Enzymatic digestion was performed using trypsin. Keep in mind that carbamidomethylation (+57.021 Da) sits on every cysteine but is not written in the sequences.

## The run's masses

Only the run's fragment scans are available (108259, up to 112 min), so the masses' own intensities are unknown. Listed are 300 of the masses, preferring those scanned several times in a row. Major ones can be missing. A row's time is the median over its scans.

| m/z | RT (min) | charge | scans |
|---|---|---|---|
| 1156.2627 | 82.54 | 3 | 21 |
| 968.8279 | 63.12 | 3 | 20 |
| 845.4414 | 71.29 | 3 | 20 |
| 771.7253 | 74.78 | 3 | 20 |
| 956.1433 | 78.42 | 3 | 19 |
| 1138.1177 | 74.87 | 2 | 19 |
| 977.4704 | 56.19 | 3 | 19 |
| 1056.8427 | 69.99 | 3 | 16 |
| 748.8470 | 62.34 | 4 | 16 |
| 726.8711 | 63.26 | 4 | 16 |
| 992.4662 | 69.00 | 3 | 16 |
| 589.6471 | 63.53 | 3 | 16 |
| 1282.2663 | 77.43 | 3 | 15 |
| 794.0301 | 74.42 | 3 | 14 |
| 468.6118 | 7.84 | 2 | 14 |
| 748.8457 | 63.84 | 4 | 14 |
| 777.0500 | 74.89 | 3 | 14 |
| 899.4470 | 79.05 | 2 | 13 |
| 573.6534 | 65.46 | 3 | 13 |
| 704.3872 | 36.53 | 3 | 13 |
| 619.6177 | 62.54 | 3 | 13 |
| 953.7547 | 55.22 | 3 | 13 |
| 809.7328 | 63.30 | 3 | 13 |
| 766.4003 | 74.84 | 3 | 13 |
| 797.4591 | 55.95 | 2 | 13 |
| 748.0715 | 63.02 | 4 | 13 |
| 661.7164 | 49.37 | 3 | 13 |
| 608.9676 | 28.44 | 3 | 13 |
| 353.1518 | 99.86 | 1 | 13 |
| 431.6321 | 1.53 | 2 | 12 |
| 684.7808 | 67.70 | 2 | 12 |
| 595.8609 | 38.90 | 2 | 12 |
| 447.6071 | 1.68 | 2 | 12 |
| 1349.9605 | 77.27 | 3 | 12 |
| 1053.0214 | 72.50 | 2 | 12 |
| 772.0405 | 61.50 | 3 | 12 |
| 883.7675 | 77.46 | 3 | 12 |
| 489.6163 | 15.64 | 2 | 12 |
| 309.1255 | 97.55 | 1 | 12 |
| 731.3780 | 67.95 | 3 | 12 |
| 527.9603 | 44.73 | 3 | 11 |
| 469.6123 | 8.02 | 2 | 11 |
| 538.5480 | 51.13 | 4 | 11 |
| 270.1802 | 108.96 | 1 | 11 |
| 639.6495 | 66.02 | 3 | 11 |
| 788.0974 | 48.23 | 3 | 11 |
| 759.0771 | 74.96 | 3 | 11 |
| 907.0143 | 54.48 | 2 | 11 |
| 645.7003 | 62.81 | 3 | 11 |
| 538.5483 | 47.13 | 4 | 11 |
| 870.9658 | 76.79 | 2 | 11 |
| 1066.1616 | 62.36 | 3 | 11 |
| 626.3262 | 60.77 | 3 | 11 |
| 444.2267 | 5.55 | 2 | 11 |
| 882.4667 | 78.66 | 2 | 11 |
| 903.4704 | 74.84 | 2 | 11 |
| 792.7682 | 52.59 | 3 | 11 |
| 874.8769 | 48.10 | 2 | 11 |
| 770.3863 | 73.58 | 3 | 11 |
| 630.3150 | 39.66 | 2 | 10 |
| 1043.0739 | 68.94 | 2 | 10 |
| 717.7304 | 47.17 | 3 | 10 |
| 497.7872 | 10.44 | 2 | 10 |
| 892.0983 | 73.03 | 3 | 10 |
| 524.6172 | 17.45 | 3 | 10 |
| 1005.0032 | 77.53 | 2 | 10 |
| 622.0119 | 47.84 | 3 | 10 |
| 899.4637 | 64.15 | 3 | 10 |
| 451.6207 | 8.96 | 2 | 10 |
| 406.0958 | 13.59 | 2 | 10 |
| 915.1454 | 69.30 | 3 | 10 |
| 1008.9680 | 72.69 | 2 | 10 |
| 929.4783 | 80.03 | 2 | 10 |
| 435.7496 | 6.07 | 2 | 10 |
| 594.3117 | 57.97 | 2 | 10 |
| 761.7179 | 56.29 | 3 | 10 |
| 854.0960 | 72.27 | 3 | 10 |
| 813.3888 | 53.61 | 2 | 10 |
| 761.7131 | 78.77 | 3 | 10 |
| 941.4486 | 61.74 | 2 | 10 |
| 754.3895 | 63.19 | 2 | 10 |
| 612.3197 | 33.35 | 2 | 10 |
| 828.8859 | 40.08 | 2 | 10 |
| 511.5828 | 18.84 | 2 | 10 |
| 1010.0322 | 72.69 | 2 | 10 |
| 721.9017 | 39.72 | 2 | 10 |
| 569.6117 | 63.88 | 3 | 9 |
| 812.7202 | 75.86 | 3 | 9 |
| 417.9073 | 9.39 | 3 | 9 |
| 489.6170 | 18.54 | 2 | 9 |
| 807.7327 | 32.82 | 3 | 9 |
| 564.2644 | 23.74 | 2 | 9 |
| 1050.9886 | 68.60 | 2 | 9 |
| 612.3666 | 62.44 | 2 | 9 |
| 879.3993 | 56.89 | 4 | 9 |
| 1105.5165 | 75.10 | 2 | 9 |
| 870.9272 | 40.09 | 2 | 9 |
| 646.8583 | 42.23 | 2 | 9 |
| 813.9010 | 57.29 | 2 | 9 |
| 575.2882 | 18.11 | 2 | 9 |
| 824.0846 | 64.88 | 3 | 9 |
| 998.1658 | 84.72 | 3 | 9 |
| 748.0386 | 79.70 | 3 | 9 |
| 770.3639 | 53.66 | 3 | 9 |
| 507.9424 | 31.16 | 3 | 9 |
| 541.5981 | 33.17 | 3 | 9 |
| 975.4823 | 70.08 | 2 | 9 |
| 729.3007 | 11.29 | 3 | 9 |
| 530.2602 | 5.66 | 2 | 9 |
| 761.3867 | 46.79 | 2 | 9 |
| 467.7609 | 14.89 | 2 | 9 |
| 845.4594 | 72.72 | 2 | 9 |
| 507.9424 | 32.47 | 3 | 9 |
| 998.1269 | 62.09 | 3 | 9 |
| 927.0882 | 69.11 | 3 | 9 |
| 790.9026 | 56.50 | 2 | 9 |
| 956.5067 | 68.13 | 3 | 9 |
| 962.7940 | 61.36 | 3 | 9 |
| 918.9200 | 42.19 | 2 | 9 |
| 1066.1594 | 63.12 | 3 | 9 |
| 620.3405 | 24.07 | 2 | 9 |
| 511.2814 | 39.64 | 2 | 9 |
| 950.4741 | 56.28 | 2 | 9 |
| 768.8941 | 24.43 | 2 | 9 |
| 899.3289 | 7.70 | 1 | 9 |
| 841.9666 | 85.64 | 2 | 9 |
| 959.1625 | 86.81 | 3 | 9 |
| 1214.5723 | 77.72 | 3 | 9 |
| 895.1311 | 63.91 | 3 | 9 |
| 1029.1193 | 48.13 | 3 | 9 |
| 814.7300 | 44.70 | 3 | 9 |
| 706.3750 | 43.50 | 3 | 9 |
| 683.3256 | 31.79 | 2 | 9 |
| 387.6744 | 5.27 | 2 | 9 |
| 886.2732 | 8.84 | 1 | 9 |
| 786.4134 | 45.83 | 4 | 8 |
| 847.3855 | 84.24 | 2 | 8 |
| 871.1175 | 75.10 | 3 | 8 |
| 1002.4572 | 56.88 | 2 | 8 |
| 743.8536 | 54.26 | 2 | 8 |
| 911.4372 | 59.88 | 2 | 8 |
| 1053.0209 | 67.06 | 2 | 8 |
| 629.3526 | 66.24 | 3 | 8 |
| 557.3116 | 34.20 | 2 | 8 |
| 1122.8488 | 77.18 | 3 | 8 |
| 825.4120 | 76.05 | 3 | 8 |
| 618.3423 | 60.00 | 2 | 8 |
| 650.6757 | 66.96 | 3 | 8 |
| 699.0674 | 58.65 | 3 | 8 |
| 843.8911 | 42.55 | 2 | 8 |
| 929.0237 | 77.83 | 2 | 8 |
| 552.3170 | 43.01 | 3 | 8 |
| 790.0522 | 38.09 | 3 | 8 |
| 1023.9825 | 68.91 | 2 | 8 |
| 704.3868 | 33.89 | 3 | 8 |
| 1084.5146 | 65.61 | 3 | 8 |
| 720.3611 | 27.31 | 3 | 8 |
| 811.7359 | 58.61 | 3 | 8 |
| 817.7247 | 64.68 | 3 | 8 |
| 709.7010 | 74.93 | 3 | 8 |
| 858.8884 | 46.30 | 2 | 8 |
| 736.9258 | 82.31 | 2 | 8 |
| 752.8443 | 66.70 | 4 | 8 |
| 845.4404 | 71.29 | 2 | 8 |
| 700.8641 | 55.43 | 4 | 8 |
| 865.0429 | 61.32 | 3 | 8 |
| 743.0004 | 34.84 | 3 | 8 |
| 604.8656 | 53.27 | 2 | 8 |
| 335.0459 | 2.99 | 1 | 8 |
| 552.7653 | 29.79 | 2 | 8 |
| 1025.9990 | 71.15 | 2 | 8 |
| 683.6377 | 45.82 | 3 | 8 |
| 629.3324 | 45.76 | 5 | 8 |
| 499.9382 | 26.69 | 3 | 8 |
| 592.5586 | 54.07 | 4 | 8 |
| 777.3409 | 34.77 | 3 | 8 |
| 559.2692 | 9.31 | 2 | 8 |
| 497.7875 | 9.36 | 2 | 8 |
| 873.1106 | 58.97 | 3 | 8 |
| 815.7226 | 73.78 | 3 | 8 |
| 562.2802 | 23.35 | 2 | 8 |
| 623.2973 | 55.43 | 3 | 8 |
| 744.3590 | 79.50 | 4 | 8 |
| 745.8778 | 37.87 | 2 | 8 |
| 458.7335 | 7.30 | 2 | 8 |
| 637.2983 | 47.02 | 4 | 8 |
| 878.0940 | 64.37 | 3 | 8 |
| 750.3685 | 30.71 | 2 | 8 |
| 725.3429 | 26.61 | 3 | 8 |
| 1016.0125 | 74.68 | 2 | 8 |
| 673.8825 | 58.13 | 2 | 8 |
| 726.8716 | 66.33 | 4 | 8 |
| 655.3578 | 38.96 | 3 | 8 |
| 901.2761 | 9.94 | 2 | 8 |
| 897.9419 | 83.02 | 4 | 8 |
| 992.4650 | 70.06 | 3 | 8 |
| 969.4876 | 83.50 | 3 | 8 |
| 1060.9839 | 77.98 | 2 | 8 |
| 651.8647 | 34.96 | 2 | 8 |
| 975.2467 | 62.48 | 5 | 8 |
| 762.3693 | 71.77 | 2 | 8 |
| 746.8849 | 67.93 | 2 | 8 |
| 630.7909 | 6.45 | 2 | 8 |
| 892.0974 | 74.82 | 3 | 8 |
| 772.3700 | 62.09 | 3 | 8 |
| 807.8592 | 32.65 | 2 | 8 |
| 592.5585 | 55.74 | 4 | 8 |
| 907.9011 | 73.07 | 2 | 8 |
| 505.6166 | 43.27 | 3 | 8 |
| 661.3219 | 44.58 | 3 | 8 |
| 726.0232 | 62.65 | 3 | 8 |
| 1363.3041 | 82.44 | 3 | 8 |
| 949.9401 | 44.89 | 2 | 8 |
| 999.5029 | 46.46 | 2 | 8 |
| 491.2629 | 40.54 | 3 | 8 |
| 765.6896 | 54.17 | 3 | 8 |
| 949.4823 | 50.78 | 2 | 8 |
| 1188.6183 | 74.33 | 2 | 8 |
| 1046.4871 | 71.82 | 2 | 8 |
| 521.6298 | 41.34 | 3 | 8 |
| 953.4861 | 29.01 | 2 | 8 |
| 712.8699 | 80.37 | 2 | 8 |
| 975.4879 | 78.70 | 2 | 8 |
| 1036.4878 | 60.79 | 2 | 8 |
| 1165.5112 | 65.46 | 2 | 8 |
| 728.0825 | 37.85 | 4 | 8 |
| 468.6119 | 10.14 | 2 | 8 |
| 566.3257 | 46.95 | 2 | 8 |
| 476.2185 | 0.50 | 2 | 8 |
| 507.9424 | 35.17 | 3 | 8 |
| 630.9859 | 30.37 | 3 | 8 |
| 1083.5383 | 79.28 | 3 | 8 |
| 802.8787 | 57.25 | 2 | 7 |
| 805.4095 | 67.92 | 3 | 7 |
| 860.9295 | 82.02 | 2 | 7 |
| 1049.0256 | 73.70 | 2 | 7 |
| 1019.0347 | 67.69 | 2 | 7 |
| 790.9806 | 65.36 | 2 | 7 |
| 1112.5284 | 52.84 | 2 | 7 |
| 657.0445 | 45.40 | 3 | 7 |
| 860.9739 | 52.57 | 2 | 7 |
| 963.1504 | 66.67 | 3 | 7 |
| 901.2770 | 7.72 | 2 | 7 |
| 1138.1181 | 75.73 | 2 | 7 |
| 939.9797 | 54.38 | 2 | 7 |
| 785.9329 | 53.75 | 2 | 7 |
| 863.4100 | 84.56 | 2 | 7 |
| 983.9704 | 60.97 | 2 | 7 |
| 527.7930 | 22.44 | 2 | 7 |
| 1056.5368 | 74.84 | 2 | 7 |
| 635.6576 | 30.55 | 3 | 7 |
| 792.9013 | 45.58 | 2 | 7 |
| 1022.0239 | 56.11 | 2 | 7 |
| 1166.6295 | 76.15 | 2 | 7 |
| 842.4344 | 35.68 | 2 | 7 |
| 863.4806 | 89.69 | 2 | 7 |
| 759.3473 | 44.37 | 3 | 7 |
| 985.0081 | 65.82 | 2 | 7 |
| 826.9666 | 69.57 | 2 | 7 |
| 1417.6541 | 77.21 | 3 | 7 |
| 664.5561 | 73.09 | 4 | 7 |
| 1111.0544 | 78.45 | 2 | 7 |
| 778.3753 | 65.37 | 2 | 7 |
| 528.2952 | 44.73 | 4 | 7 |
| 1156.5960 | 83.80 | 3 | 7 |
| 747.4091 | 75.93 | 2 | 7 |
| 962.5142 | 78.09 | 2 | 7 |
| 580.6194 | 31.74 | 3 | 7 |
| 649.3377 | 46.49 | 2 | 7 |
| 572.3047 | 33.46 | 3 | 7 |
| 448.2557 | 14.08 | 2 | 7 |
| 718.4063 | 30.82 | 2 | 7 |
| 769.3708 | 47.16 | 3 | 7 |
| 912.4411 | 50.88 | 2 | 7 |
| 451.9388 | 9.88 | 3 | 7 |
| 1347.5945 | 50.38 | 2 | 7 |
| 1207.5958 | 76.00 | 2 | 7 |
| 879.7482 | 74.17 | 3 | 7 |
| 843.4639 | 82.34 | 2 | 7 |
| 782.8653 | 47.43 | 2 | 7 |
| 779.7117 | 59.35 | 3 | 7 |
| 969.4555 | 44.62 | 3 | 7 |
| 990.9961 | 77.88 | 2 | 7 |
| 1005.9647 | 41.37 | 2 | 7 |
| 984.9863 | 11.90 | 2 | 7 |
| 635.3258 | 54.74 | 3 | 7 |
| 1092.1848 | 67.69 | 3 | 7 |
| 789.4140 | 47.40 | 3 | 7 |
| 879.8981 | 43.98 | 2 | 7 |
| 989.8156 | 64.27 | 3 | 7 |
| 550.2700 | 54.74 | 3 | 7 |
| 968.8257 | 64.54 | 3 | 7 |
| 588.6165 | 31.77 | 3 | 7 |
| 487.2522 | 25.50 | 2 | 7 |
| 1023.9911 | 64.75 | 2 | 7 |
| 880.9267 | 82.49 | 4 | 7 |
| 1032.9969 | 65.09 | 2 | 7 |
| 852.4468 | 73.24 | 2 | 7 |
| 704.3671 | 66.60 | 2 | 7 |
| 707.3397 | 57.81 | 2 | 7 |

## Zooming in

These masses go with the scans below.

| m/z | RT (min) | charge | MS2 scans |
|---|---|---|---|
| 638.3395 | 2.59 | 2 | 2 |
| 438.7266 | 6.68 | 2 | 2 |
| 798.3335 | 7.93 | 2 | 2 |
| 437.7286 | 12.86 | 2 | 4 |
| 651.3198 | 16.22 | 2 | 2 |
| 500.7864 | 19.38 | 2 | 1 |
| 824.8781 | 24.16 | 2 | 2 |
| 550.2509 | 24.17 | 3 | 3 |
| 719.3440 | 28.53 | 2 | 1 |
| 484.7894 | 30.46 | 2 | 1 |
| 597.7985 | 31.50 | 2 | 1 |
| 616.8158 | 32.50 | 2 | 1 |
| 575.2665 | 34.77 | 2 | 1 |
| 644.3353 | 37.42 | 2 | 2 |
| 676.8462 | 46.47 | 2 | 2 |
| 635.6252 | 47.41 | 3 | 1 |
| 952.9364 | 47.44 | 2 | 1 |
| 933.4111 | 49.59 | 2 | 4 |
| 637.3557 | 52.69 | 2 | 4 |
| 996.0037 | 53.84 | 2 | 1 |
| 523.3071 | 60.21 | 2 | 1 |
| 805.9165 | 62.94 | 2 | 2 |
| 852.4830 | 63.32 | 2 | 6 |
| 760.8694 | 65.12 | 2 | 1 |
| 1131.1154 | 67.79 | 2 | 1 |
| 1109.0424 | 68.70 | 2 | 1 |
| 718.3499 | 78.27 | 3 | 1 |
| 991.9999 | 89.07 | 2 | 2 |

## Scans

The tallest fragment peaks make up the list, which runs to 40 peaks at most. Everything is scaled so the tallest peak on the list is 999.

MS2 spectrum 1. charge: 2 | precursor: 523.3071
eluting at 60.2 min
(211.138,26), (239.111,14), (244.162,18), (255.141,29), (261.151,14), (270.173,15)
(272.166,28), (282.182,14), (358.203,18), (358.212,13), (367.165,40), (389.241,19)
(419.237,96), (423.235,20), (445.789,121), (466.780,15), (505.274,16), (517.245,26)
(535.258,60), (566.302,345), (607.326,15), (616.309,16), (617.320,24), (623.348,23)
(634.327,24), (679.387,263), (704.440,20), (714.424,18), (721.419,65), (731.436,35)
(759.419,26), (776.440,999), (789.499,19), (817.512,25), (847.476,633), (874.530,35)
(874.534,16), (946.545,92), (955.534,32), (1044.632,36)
Best match: VVAPLFFPR, 99%
Interpreted peaks: y2-NH3 at 255.141, y2 at 272.166, internal-PLF at 358.212, y3 at 419.237, internal-PLFF at 505.274, y4 at 566.302, y5 at 679.387, y6-NH3 at 759.419, y6 at 776.440, y7 at 847.476, y8 at 946.545

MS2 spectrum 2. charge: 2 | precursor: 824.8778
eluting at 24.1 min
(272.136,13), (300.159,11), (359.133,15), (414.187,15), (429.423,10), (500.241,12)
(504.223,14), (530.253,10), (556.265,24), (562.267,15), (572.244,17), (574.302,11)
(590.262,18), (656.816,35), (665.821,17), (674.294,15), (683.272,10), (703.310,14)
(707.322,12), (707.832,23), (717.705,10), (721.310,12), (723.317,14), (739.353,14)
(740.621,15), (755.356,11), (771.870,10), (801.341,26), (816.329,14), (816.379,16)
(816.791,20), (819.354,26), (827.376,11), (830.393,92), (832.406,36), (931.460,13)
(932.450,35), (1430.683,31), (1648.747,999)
Best match: SMTGGGVQTPGFMGHGK, 90%
Interpreted peaks: b4-H2O at 359.133, y10^2 at 530.253, a7 at 562.267, b7-H2O at 572.244, b7 at 590.262, y14-NH3^2 at 656.816, y15-NH3^2 at 707.322, b15^2 at 723.317, b9-H2O at 801.341, parent-NH3^2 at 816.379, b9 at 819.354, y8 at 830.393, y9 at 931.460, y15 at 1430.683, parent at 1648.747

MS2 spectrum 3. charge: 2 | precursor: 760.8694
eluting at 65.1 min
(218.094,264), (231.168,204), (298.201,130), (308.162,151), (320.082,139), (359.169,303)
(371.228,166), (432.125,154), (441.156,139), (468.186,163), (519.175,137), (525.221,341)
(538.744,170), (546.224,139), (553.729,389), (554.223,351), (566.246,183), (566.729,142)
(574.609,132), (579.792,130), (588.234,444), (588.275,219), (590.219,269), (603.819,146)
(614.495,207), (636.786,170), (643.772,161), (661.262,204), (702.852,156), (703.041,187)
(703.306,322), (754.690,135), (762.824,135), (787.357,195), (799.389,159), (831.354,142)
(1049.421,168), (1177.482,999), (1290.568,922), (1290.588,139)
Best match: NMITGAAQM(ox)DGAILV, 85%
Interpreted peaks: a2 at 218.094, y2 at 231.168, b3 at 359.169, b6 at 588.275, b8 at 787.357, b10 at 1049.421, b12 at 1177.482, b13 at 1290.568

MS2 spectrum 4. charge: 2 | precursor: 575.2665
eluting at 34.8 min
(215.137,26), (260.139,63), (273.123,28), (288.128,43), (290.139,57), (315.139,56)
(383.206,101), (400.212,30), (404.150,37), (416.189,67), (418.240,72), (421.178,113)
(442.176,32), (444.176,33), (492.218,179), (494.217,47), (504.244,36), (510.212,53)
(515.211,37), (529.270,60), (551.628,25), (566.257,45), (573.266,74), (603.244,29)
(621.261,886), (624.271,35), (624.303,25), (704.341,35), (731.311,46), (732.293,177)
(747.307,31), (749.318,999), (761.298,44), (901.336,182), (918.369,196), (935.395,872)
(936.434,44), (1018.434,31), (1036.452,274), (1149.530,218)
Best match: ITWQEAMDR, 99%
Interpreted peaks: b2 at 215.137, y2 at 290.139, internal-WQ at 315.139, b3-H2O at 383.206, y3-NH3 at 404.150, internal-TWQ at 416.189, y3 at 421.178, y4 at 492.218, y8-NH3^2 at 510.212, b4 at 529.270, parent-H2O^2 at 566.257, y5-H2O at 603.244, y5 at 621.261, y6-H2O at 731.311, y6-NH3 at 732.293, y6 at 749.318, y7-NH3 at 918.369, y7 at 935.395, y8-H2O at 1018.434, y8 at 1036.452, parent at 1149.530

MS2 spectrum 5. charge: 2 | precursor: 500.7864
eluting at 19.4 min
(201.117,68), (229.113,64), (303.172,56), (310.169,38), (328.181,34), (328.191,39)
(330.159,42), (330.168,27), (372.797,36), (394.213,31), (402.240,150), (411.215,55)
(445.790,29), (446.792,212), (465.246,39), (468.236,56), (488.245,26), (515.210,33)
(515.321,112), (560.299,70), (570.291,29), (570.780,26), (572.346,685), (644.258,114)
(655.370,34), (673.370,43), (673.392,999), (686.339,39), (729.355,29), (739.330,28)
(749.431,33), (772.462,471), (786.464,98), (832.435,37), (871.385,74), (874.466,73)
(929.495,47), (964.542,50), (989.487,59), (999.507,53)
Best match: DIVTGIVQR, 85%
Interpreted peaks: b2 at 229.113, y2 at 303.172, b3-H2O at 310.169, b3 at 328.191, y3 at 402.240, b4-H2O at 411.215, b5-H2O at 468.236, y4 at 515.321, y5 at 572.346, y6-H2O at 655.370, y6 at 673.392, y7 at 772.462

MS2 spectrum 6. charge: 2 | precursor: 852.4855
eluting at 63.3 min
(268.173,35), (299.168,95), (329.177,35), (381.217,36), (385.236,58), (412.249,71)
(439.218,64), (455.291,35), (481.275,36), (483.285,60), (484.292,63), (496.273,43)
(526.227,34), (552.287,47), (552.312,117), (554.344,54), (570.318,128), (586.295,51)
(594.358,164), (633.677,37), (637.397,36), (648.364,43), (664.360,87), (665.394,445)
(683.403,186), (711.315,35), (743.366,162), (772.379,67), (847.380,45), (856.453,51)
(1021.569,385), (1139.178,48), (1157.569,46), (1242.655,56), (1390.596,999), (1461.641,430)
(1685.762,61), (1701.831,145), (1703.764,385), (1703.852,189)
Best match: AVQLASLPPAGDILPNK, 75%
Interpreted peaks: b3 at 299.168, b4 at 412.249, a5 at 455.291, b5 at 483.285, b6-H2O at 552.312, b6 at 570.318, b7-H2O at 665.394, b7 at 683.403, y10 at 1021.569

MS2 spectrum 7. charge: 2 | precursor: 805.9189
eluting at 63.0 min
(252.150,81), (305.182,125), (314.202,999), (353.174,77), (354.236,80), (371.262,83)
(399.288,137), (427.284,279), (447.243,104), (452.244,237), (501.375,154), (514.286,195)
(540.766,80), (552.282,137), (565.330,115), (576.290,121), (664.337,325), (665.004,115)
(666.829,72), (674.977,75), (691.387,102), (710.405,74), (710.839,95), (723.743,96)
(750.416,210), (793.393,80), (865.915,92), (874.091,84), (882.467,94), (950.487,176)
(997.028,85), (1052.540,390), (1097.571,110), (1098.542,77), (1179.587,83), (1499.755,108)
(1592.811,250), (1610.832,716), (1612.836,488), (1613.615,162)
Best match: IIATDFEAGQIFTGK, 90%
Interpreted peaks: y3 at 305.182, y4 at 452.244, b5 at 514.286, y10-NH3^2 at 540.766, y5 at 565.330, y7 at 750.416, y9 at 950.487, y10 at 1097.571, parent at 1610.832

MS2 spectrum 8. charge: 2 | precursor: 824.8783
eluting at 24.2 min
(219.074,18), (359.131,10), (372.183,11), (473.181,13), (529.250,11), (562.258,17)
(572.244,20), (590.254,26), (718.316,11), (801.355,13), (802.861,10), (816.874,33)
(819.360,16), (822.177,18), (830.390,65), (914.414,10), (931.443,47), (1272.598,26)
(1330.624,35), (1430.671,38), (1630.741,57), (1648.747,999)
The same precursor as scan 2 and at about the same time. The peaks in common include scan 2's b7, b9, y8, y9 and y15.
Best match: SMTGGGVQTPGFMGHGK, 90%
Interpreted peaks: b4-H2O at 359.131, b6-H2O at 473.181, y5 at 529.250, a7 at 562.258, b7-H2O at 572.244, b7 at 590.254, b8 at 718.316, b9-H2O at 801.355, b9 at 819.360, y8 at 830.390, y9-NH3 at 914.414, y9 at 931.443, y13 at 1272.598, y15 at 1430.671, parent at 1648.747

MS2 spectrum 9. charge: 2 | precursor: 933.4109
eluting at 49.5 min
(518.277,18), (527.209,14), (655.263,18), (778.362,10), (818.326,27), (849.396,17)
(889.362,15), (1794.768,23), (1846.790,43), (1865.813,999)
Best match: APNDEQYAQAMEELEK, 90%
Interpreted peaks: y4 at 518.277, b5 at 527.209, b6 at 655.263, y6 at 778.362, b7 at 818.326, y7 at 849.396, b8 at 889.362, y15 at 1794.768, parent at 1865.813

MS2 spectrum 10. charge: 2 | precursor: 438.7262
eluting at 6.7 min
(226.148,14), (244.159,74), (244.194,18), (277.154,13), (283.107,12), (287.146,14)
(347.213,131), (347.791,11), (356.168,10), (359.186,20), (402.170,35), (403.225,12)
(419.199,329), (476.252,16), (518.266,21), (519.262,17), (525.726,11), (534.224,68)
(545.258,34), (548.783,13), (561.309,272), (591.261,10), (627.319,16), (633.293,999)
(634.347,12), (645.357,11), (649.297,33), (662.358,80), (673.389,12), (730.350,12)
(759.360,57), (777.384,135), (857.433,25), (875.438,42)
Best match: VDFRDPK, 80%
Interpreted peaks: y2 at 244.159, y3 at 359.186, internal-DFR at 419.199, b4 at 518.266, internal-DFRD at 534.224, b5 at 633.293, y5 at 662.358, b6 at 730.350, y6-H2O at 759.360, y6 at 777.384

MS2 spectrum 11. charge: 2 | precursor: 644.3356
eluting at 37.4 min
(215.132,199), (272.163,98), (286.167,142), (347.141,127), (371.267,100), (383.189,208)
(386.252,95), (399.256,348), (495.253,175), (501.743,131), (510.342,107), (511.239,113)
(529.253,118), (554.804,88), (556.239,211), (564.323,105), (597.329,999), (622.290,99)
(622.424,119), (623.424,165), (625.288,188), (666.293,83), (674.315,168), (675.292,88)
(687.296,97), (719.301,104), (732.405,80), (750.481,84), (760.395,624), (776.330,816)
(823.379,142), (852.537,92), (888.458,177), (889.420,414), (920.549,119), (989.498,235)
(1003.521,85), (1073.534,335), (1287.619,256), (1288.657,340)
Best match: TIAIIGYGSQGHA, 90%
Interpreted peaks: b4 at 399.256, y10^2 at 501.743, y6 at 556.239, y7 at 719.301, y8 at 776.330, y9 at 889.420, y11 at 1073.534

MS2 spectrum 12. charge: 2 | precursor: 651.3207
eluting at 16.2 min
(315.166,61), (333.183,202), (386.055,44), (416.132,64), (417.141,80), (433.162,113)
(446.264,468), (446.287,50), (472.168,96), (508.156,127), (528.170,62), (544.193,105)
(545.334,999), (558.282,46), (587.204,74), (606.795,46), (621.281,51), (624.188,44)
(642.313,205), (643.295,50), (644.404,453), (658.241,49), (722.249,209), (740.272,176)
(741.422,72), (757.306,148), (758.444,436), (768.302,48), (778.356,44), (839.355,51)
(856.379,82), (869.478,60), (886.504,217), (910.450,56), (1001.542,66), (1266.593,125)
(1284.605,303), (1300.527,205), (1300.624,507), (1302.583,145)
Best match: ADNDQNVVLSAR, 99%
Interpreted peaks: y3 at 333.183, b4 at 416.132, y4 at 446.264, b5 at 544.193, y5 at 545.334, y10^2 at 558.282, y11-H2O^2 at 606.795, parent-H2O^2 at 642.313, y6 at 644.404, b6 at 658.241, b7-NH3 at 740.272, y7-NH3 at 741.422, b7 at 757.306, y7 at 758.444, b8-NH3 at 839.355, b8 at 856.379, y8-NH3 at 869.478, y8 at 886.504, y9 at 1001.542

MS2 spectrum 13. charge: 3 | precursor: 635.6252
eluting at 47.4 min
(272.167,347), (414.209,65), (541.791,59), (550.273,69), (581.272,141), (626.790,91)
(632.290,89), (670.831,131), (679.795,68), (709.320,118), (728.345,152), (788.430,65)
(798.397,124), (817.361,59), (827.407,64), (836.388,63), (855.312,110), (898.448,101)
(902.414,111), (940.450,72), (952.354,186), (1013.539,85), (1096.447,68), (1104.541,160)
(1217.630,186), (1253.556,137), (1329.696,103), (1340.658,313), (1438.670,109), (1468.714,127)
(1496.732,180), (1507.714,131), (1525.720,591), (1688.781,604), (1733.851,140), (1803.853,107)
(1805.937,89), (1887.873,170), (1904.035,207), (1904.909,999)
Best match: TDYGQEEAIAVFGHDPR, 99%
Interpreted peaks: y2 at 272.167, y7^2 at 414.209, y10^2 at 541.791, y5 at 581.272, y12^2 at 670.831, y6 at 728.345, b15^2 at 817.361, y7 at 827.407, y15-NH3^2 at 836.388, y8 at 898.448, y16^2 at 902.414, y12 at 1340.658, y13 at 1468.714, y14-H2O at 1507.714, y14 at 1525.720, y15 at 1688.781, y16 at 1803.853

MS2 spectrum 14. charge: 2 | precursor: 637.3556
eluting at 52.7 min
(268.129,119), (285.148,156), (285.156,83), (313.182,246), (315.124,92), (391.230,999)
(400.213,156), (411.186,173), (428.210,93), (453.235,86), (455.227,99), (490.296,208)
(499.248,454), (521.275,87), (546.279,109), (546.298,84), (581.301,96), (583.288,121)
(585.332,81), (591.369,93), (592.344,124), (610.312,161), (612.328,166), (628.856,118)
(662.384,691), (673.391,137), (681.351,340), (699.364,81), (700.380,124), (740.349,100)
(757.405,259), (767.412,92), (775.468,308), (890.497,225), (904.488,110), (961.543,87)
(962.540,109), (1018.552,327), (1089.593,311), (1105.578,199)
Best match: ALAGADIATVPFK, 99%
Interpreted peaks: b4 at 313.182, y3 at 391.230, y4 at 490.296, b6 at 499.248, b7 at 612.328, parent-NH3^2 at 628.856, y6 at 662.384, y7 at 775.468, y8 at 890.497, y9 at 961.543, b11-H2O at 962.540, y10 at 1018.552, y11 at 1089.593

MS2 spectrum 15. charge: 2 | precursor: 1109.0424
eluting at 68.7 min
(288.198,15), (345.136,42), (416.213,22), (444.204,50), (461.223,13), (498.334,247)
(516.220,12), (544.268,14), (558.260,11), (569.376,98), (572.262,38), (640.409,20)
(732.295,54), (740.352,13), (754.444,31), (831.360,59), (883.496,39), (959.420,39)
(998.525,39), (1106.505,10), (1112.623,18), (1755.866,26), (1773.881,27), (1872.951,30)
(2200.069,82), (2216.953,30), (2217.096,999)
Best match: ADSAVQCVQFLDENAAPIIR, 99%
Interpreted peaks: y2 at 288.198, b4 at 345.136, a5 at 416.213, b5 at 444.204, y4 at 498.334, internal-QCVQ at 516.220, a6 at 544.268, y5 at 569.376, b6 at 572.262, y6 at 640.409, b7 at 732.295, y7 at 754.444, b8 at 831.360, y8 at 883.496, b9 at 959.420, y9 at 998.525, b10 at 1106.505, y15-H2O at 1755.866, y15 at 1773.881, y16 at 1872.951

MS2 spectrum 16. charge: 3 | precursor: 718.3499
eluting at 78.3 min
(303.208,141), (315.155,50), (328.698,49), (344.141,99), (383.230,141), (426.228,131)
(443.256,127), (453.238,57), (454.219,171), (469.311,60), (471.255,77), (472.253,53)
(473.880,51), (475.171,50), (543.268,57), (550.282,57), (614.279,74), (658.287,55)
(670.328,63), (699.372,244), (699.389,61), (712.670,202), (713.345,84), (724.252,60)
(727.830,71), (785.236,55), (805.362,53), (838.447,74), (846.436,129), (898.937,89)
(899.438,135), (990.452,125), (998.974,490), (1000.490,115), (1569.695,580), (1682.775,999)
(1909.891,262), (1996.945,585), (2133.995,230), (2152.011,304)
Best match: GVSNLLDDICGYFPSPDKR, 90%
Interpreted peaks: y2 at 303.208, internal-LDD at 344.141, b5-H2O at 453.238, b5 at 471.255, y11^2 at 670.328, b7 at 699.372, parent-NH3^3 at 712.670, y12^2 at 727.830, y7 at 846.436, y17-NH3^2 at 990.452, y17^2 at 998.974, y13 at 1569.695, y14 at 1682.775, y16 at 1909.891, y17 at 1996.945

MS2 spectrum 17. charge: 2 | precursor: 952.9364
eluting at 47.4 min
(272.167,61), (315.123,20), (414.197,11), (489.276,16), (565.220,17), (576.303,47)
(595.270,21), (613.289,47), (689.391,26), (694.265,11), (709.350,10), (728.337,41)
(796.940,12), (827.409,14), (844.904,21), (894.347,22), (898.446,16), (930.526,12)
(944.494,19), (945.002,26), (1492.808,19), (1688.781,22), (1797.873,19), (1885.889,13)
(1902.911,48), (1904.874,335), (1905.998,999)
The same neutral mass as scan 13, at another charge and at about the same time. Recurring here: scan 13's y2, y6, y7, y8 and y15.
Best match: TDYGQEEAIAVFGHDPR, 90%
Interpreted peaks: y2 at 272.167, b5 at 565.220, b6 at 694.265, y6 at 728.337, y7 at 827.409, y15^2 at 844.904, b8 at 894.347, y8 at 898.446, y15 at 1688.781, parent at 1904.874

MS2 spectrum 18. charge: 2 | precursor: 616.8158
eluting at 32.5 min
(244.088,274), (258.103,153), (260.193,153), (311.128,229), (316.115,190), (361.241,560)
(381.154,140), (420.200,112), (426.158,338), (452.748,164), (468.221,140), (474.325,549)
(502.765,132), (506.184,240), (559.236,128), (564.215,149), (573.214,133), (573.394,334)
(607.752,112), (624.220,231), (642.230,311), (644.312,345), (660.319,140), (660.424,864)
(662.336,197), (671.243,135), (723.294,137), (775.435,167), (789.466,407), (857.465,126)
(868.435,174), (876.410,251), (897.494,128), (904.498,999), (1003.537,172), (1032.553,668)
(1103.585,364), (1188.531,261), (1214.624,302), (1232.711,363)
Best match: EAGADESVLTLK, 99%
Interpreted peaks: b3 at 258.103, y2 at 260.193, b4-H2O at 311.128, y3 at 361.241, b5-H2O at 426.158, y8^2 at 452.748, y4 at 474.325, b6 at 573.214, y5 at 573.394, b7-H2O at 642.230, y6 at 660.424, y7 at 789.466, y8 at 904.498, y10 at 1032.553, y11 at 1103.585

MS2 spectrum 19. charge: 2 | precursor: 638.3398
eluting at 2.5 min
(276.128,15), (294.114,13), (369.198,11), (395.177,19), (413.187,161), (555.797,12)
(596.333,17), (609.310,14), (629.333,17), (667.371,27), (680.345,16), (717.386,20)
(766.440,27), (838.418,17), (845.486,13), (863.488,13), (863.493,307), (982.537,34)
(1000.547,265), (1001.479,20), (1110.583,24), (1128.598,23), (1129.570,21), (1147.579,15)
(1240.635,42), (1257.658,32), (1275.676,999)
Best match: FQHPVAGTYKK, 99%
Interpreted peaks: b2 at 276.128, b3-H2O at 395.177, b3 at 413.187, y10-H2O^2 at 555.797, y5 at 596.333, b5 at 609.310, parent-H2O^2 at 629.333, y6 at 667.371, b6 at 680.345, y7 at 766.440, b8 at 838.418, y8-H2O at 845.486, y8 at 863.493, y9-H2O at 982.537, y9 at 1000.547, b9 at 1001.479, y10-H2O at 1110.583, y10 at 1128.598, b10 at 1129.570, parent at 1275.676

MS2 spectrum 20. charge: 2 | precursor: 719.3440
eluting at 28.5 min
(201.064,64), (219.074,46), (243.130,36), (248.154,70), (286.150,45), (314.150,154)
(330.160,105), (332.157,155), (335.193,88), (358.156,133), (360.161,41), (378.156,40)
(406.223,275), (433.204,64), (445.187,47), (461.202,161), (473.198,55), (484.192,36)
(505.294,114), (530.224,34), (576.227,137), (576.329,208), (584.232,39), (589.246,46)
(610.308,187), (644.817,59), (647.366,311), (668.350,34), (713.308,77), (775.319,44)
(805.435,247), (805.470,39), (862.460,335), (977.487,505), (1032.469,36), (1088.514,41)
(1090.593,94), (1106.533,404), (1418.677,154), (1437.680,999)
Best match: IDMTDGSSEVKGAK, 65%
Interpreted peaks: a3 at 332.157, b3 at 360.161, b4 at 461.202, b5 at 576.227, y8 at 805.435, y9 at 862.460, y10 at 977.487, parent at 1437.680

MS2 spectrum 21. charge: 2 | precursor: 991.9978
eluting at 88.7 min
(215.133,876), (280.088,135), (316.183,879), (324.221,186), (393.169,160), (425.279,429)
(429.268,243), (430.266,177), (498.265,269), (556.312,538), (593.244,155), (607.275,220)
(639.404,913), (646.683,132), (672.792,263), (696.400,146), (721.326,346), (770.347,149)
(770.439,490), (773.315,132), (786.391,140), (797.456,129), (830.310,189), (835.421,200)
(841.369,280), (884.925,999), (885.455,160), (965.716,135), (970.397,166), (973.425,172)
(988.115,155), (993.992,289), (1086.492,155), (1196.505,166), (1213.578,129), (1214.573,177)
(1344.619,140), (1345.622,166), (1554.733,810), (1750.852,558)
Best match: GAALGQNDNMLQMPIITPV, 90%
Interpreted peaks: y3 at 316.183, y4 at 429.268, b6 at 498.265, y6 at 639.404, y7 at 770.439, b9 at 841.369, b12 at 1213.578, b12 iso1 at 1214.573, b13 at 1344.619, b13 iso1 at 1345.622, b15 at 1554.733, b17-H2O at 1750.852

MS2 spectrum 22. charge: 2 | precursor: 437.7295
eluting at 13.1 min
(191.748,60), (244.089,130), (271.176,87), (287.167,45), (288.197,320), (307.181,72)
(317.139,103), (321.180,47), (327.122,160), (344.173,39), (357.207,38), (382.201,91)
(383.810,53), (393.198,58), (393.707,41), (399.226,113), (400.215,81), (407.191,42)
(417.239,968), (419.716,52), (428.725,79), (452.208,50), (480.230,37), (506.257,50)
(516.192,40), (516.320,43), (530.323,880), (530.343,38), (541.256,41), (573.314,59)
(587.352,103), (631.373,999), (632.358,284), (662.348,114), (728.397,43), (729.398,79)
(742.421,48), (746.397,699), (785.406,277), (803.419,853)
Best match: AGDTIEIR, 99%
Interpreted peaks: b3 at 244.089, y2-NH3 at 271.176, y2 at 288.197, y5-H2O^2 at 307.181, b4-H2O at 327.122, y3-H2O at 399.226, y3-NH3 at 400.215, y3 at 417.239, parent-H2O^2 at 428.725, y4 at 530.323, y5 at 631.373, y6-H2O at 728.397, y6 at 746.397, y7-H2O at 785.406, y7 at 803.419

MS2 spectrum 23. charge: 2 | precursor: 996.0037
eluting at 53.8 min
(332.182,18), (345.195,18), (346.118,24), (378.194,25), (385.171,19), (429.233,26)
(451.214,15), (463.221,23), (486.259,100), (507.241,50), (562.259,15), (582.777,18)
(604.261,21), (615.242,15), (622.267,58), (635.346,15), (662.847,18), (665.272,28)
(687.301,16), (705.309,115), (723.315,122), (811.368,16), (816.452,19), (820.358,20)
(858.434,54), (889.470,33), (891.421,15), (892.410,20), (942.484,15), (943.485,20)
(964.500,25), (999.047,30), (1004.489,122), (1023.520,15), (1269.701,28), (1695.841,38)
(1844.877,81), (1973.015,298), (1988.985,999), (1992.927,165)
Best match: IYTEDTPALPQYIGPNAK, 90%
Interpreted peaks: b3 at 378.194, internal-DTPA at 385.171, y5 at 486.259, b4 at 507.241, b5-H2O at 604.261, b5 at 622.267, b6-H2O at 705.309, b6 at 723.315, b7 at 820.358, b8 at 891.421, b9 at 1004.489, b17 at 1844.877

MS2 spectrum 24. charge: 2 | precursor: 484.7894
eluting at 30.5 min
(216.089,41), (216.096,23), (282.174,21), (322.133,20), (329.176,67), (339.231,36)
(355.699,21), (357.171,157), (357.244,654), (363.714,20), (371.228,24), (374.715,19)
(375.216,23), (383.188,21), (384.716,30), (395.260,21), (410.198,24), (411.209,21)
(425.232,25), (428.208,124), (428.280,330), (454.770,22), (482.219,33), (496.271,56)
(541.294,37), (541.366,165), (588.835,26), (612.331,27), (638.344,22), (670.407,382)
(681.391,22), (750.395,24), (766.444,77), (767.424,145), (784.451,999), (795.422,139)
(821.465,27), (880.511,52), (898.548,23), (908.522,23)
Best match: unknown

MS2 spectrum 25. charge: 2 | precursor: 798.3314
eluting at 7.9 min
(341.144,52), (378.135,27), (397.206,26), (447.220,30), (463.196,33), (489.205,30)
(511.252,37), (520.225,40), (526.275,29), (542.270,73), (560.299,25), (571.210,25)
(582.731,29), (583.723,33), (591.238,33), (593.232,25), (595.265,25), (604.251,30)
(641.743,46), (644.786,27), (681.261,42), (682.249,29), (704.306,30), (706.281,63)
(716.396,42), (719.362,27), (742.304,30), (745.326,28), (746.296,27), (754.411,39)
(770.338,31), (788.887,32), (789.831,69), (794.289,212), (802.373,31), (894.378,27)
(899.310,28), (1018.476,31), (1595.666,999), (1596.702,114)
Best match: IAETQCVNCGQCR, 90%
Interpreted peaks: b4-H2O at 397.206, y4 at 520.225, y9-NH3^2 at 582.731, y9^2 at 591.238, y11^2 at 706.281, parent-NH3^2 at 789.831, y6 at 794.289, b7 at 802.373, parent at 1595.666

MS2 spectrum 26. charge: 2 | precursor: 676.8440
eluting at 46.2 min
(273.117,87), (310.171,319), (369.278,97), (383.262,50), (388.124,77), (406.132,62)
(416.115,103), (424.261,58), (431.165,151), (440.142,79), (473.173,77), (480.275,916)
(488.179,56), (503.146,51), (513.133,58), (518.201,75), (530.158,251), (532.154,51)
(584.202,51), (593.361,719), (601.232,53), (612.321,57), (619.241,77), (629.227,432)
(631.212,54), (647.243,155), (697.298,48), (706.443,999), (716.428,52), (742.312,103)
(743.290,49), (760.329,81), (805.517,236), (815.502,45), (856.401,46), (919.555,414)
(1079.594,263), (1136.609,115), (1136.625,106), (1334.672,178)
Best match: ESGCNVIIGLYK, 99%
Interpreted peaks: y2 at 310.171, internal-VIIG at 383.262, b4-H2O at 416.115, internal-GCNV at 431.165, y4 at 480.275, b5-H2O at 530.158, y5 at 593.361, y11^2 at 612.321, b6-H2O at 629.227, b6 at 647.243, y6 at 706.443, b7-H2O at 742.312, b7-NH3 at 743.290, b7 at 760.329, y7 at 805.517, y8 at 919.555, y9 at 1079.594, y10 at 1136.609

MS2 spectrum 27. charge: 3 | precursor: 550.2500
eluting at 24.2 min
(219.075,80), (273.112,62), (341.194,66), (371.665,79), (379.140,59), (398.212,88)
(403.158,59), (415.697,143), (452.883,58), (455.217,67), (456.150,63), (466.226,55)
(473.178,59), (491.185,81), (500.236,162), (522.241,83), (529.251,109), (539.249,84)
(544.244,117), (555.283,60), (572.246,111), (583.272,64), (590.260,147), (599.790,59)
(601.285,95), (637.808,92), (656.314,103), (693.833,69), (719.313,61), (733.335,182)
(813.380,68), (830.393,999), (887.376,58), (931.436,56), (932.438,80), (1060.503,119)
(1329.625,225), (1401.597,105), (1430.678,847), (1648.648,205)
Same neutral mass as scan 2, in a different charge state and at about the same time. The peaks in common include scan 2's b7, y8 and y15.
Best match: SMTGGGVQTPGFMGHGK, 99%
Interpreted peaks: b2 at 219.075, y3 at 341.194, y4 at 398.212, y8^2 at 415.697, y9^2 at 466.226, b6-H2O at 473.178, b6 at 491.185, y5 at 529.251, parent-H2O^3 at 544.244, b7-H2O at 572.246, b7 at 590.260, y12-NH3^2 at 599.790, y14-H2O^2 at 656.314, y7 at 733.335, y8-NH3 at 813.380, y8 at 830.393, y9 at 931.436, y14 at 1329.625, y15 at 1430.678

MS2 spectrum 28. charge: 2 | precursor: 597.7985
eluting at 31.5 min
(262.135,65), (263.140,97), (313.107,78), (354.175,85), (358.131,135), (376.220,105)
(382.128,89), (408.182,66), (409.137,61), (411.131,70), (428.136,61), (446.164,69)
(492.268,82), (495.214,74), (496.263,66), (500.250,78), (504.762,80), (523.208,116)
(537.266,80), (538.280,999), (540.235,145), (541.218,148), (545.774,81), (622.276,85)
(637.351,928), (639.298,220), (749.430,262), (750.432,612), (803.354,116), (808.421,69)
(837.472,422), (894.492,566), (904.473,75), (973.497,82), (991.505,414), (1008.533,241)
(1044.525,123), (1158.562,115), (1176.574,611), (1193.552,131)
Best match: DANGSIVYLDK, 99%
Interpreted peaks: y2 at 262.135, b4 at 358.131, internal-IVY at 376.220, b5-NH3 at 428.136, y9-NH3^2 at 496.263, y9^2 at 504.762, y4 at 538.280, b6-H2O at 540.235, b6-NH3 at 541.218, y5 at 637.351, b7-H2O at 639.298, y6 at 750.432, b8-NH3 at 803.354, y7 at 837.472, y8 at 894.492, y9-NH3 at 991.505, y9 at 1008.533

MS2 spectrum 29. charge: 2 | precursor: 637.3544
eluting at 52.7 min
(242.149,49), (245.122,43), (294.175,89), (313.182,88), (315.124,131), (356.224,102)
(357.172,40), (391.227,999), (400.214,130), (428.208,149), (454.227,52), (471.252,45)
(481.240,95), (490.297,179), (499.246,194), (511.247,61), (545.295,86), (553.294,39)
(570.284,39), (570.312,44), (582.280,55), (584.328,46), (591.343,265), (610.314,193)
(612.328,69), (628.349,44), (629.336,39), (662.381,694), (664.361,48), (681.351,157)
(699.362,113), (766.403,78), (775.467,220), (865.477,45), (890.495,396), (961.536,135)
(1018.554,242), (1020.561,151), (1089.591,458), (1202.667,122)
The same precursor as scan 14 and at about the same time. Recurring here: scan 14's y3, y4, y6, y7, y8, y9, y10 and y11.
Best match: ALAGADIATVPFK, 99%
Interpreted peaks: internal-LAG at 242.149, y2 at 294.175, b4 at 313.182, internal-GADI at 357.172, y3 at 391.227, a6 at 471.252, b6-H2O at 481.240, y4 at 490.297, b6 at 499.246, y11^2 at 545.295, y5 at 591.343, b7 at 612.328, parent-H2O^2 at 628.349, y6 at 662.381, b9-H2O at 766.403, y7 at 775.467, b10-H2O at 865.477, y8 at 890.495, y9 at 961.536, y10 at 1018.554, y11 at 1089.591, y12 at 1202.667

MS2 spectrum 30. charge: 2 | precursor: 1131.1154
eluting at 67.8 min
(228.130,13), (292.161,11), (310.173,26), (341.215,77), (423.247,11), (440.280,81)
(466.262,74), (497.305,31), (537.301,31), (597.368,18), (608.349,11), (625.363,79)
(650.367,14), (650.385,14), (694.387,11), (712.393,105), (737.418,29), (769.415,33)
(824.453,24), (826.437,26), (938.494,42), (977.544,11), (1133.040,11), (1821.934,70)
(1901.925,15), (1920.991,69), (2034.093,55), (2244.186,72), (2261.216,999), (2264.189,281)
Best match: NIIVGQSGGPTSVINSSLAGVYK, 90%
Interpreted peaks: b2 at 228.130, y2-H2O at 292.161, y2 at 310.173, b3 at 341.215, b4 at 440.280, y4 at 466.262, b5 at 497.305, y5 at 537.301, a6 at 597.368, b6 at 625.363, y6 at 650.385, b7-H2O at 694.387, b7 at 712.393, y7 at 737.418, b8 at 769.415, y8 at 824.453, b9 at 826.437, y9 at 938.494, y19 at 1821.934, y20 at 1920.991, y21 at 2034.093

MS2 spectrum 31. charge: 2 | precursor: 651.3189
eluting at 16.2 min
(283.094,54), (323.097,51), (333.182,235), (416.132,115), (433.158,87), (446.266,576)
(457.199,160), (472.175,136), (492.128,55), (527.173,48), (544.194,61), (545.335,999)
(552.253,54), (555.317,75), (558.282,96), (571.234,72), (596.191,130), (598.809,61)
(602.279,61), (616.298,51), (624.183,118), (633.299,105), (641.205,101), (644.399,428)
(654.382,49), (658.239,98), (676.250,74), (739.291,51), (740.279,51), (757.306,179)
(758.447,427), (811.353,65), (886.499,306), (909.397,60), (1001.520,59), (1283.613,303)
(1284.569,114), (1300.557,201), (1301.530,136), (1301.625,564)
The same precursor as scan 12 and at about the same time. Shared peaks include scan 12's y3, y4, y5, y6, y7, y8, y9 and y10^2.
Best match: ADNDQNVVLSAR, 99%
Interpreted peaks: y3 at 333.182, b4 at 416.132, y4 at 446.266, internal-DQNV at 457.199, internal-NDQN at 472.175, b5-NH3 at 527.173, b5 at 544.194, y5 at 545.335, y10^2 at 558.282, b6-NH3 at 641.205, y6 at 644.399, b6 at 658.239, b7-H2O at 739.291, b7-NH3 at 740.279, b7 at 757.306, y7 at 758.447, y8 at 886.499, y9 at 1001.520, parent at 1301.625

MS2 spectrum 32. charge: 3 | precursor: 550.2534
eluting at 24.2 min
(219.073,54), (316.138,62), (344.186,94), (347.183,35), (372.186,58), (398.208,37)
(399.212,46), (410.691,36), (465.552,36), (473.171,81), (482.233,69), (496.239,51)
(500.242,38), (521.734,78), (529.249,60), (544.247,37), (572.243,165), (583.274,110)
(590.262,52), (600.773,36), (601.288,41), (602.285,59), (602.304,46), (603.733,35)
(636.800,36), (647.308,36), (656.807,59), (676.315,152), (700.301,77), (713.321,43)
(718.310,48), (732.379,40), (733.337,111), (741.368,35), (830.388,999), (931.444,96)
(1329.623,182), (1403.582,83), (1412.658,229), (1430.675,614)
The same neutral mass as scan 2, in a different charge state and at about the same time. The peaks in common include that scan's y8, y9 and y15.
Best match: SMTGGGVQTPGFMGHGK, 99%
Interpreted peaks: y4 at 398.208, y10-NH3^2 at 521.734, y5 at 529.249, parent-H2O^3 at 544.247, b7-H2O at 572.243, y13^2 at 636.800, y14-NH3^2 at 656.807, y6 at 676.315, b8-H2O at 700.301, b8 at 718.310, y7 at 733.337, y8 at 830.388, y9 at 931.444, y14 at 1329.623, y15-H2O at 1412.658, y15 at 1430.675

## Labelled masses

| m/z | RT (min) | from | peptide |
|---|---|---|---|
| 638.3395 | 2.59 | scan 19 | FQHPVAGTYKK |
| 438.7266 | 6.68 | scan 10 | VDFRDPK (uncertain) |
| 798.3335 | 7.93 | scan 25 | IAETQCVNCGQCR |
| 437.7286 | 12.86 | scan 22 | AGDTIEIR |
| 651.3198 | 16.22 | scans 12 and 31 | ADNDQNVVLSAR |
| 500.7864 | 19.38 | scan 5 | DIVTGIVQR |
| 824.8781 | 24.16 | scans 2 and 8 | SMTGGGVQTPGFMGHGK |
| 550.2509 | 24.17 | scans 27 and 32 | SMTGGGVQTPGFMGHGK |
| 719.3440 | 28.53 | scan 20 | IDMTDGSSEVKGAK (uncertain) |
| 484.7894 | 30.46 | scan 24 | unknown |
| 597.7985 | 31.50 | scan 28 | DANGSIVYLDK |
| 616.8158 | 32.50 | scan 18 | EAGADESVLTLK |
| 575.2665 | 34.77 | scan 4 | ITWQEAMDR |
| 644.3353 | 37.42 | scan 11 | TIAIIGYGSQGHA |
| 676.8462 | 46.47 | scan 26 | ESGCNVIIGLYK |
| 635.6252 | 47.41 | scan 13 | TDYGQEEAIAVFGHDPR |
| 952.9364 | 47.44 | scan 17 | TDYGQEEAIAVFGHDPR |
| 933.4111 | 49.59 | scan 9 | APNDEQYAQAMEELEK |
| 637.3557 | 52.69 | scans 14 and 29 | ALAGADIATVPFK |
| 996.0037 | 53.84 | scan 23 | IYTEDTPALPQYIGPNAK |
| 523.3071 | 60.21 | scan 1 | VVAPLFFPR |
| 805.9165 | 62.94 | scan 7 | IIATDFEAGQIFTGK |
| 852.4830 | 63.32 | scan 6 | AVQLASLPPAGDILPNK (uncertain) |
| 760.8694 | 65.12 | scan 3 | NMITGAAQM(ox)DGAILV |
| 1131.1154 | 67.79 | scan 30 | NIIVGQSGGPTSVINSSLAGVYK |
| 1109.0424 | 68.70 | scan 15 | ADSAVQCVQFLDENAAPIIR |
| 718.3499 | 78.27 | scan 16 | GVSNLLDDICGYFPSPDKR |
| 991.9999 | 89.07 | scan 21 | GAALGQNDNMLQMPIITPV |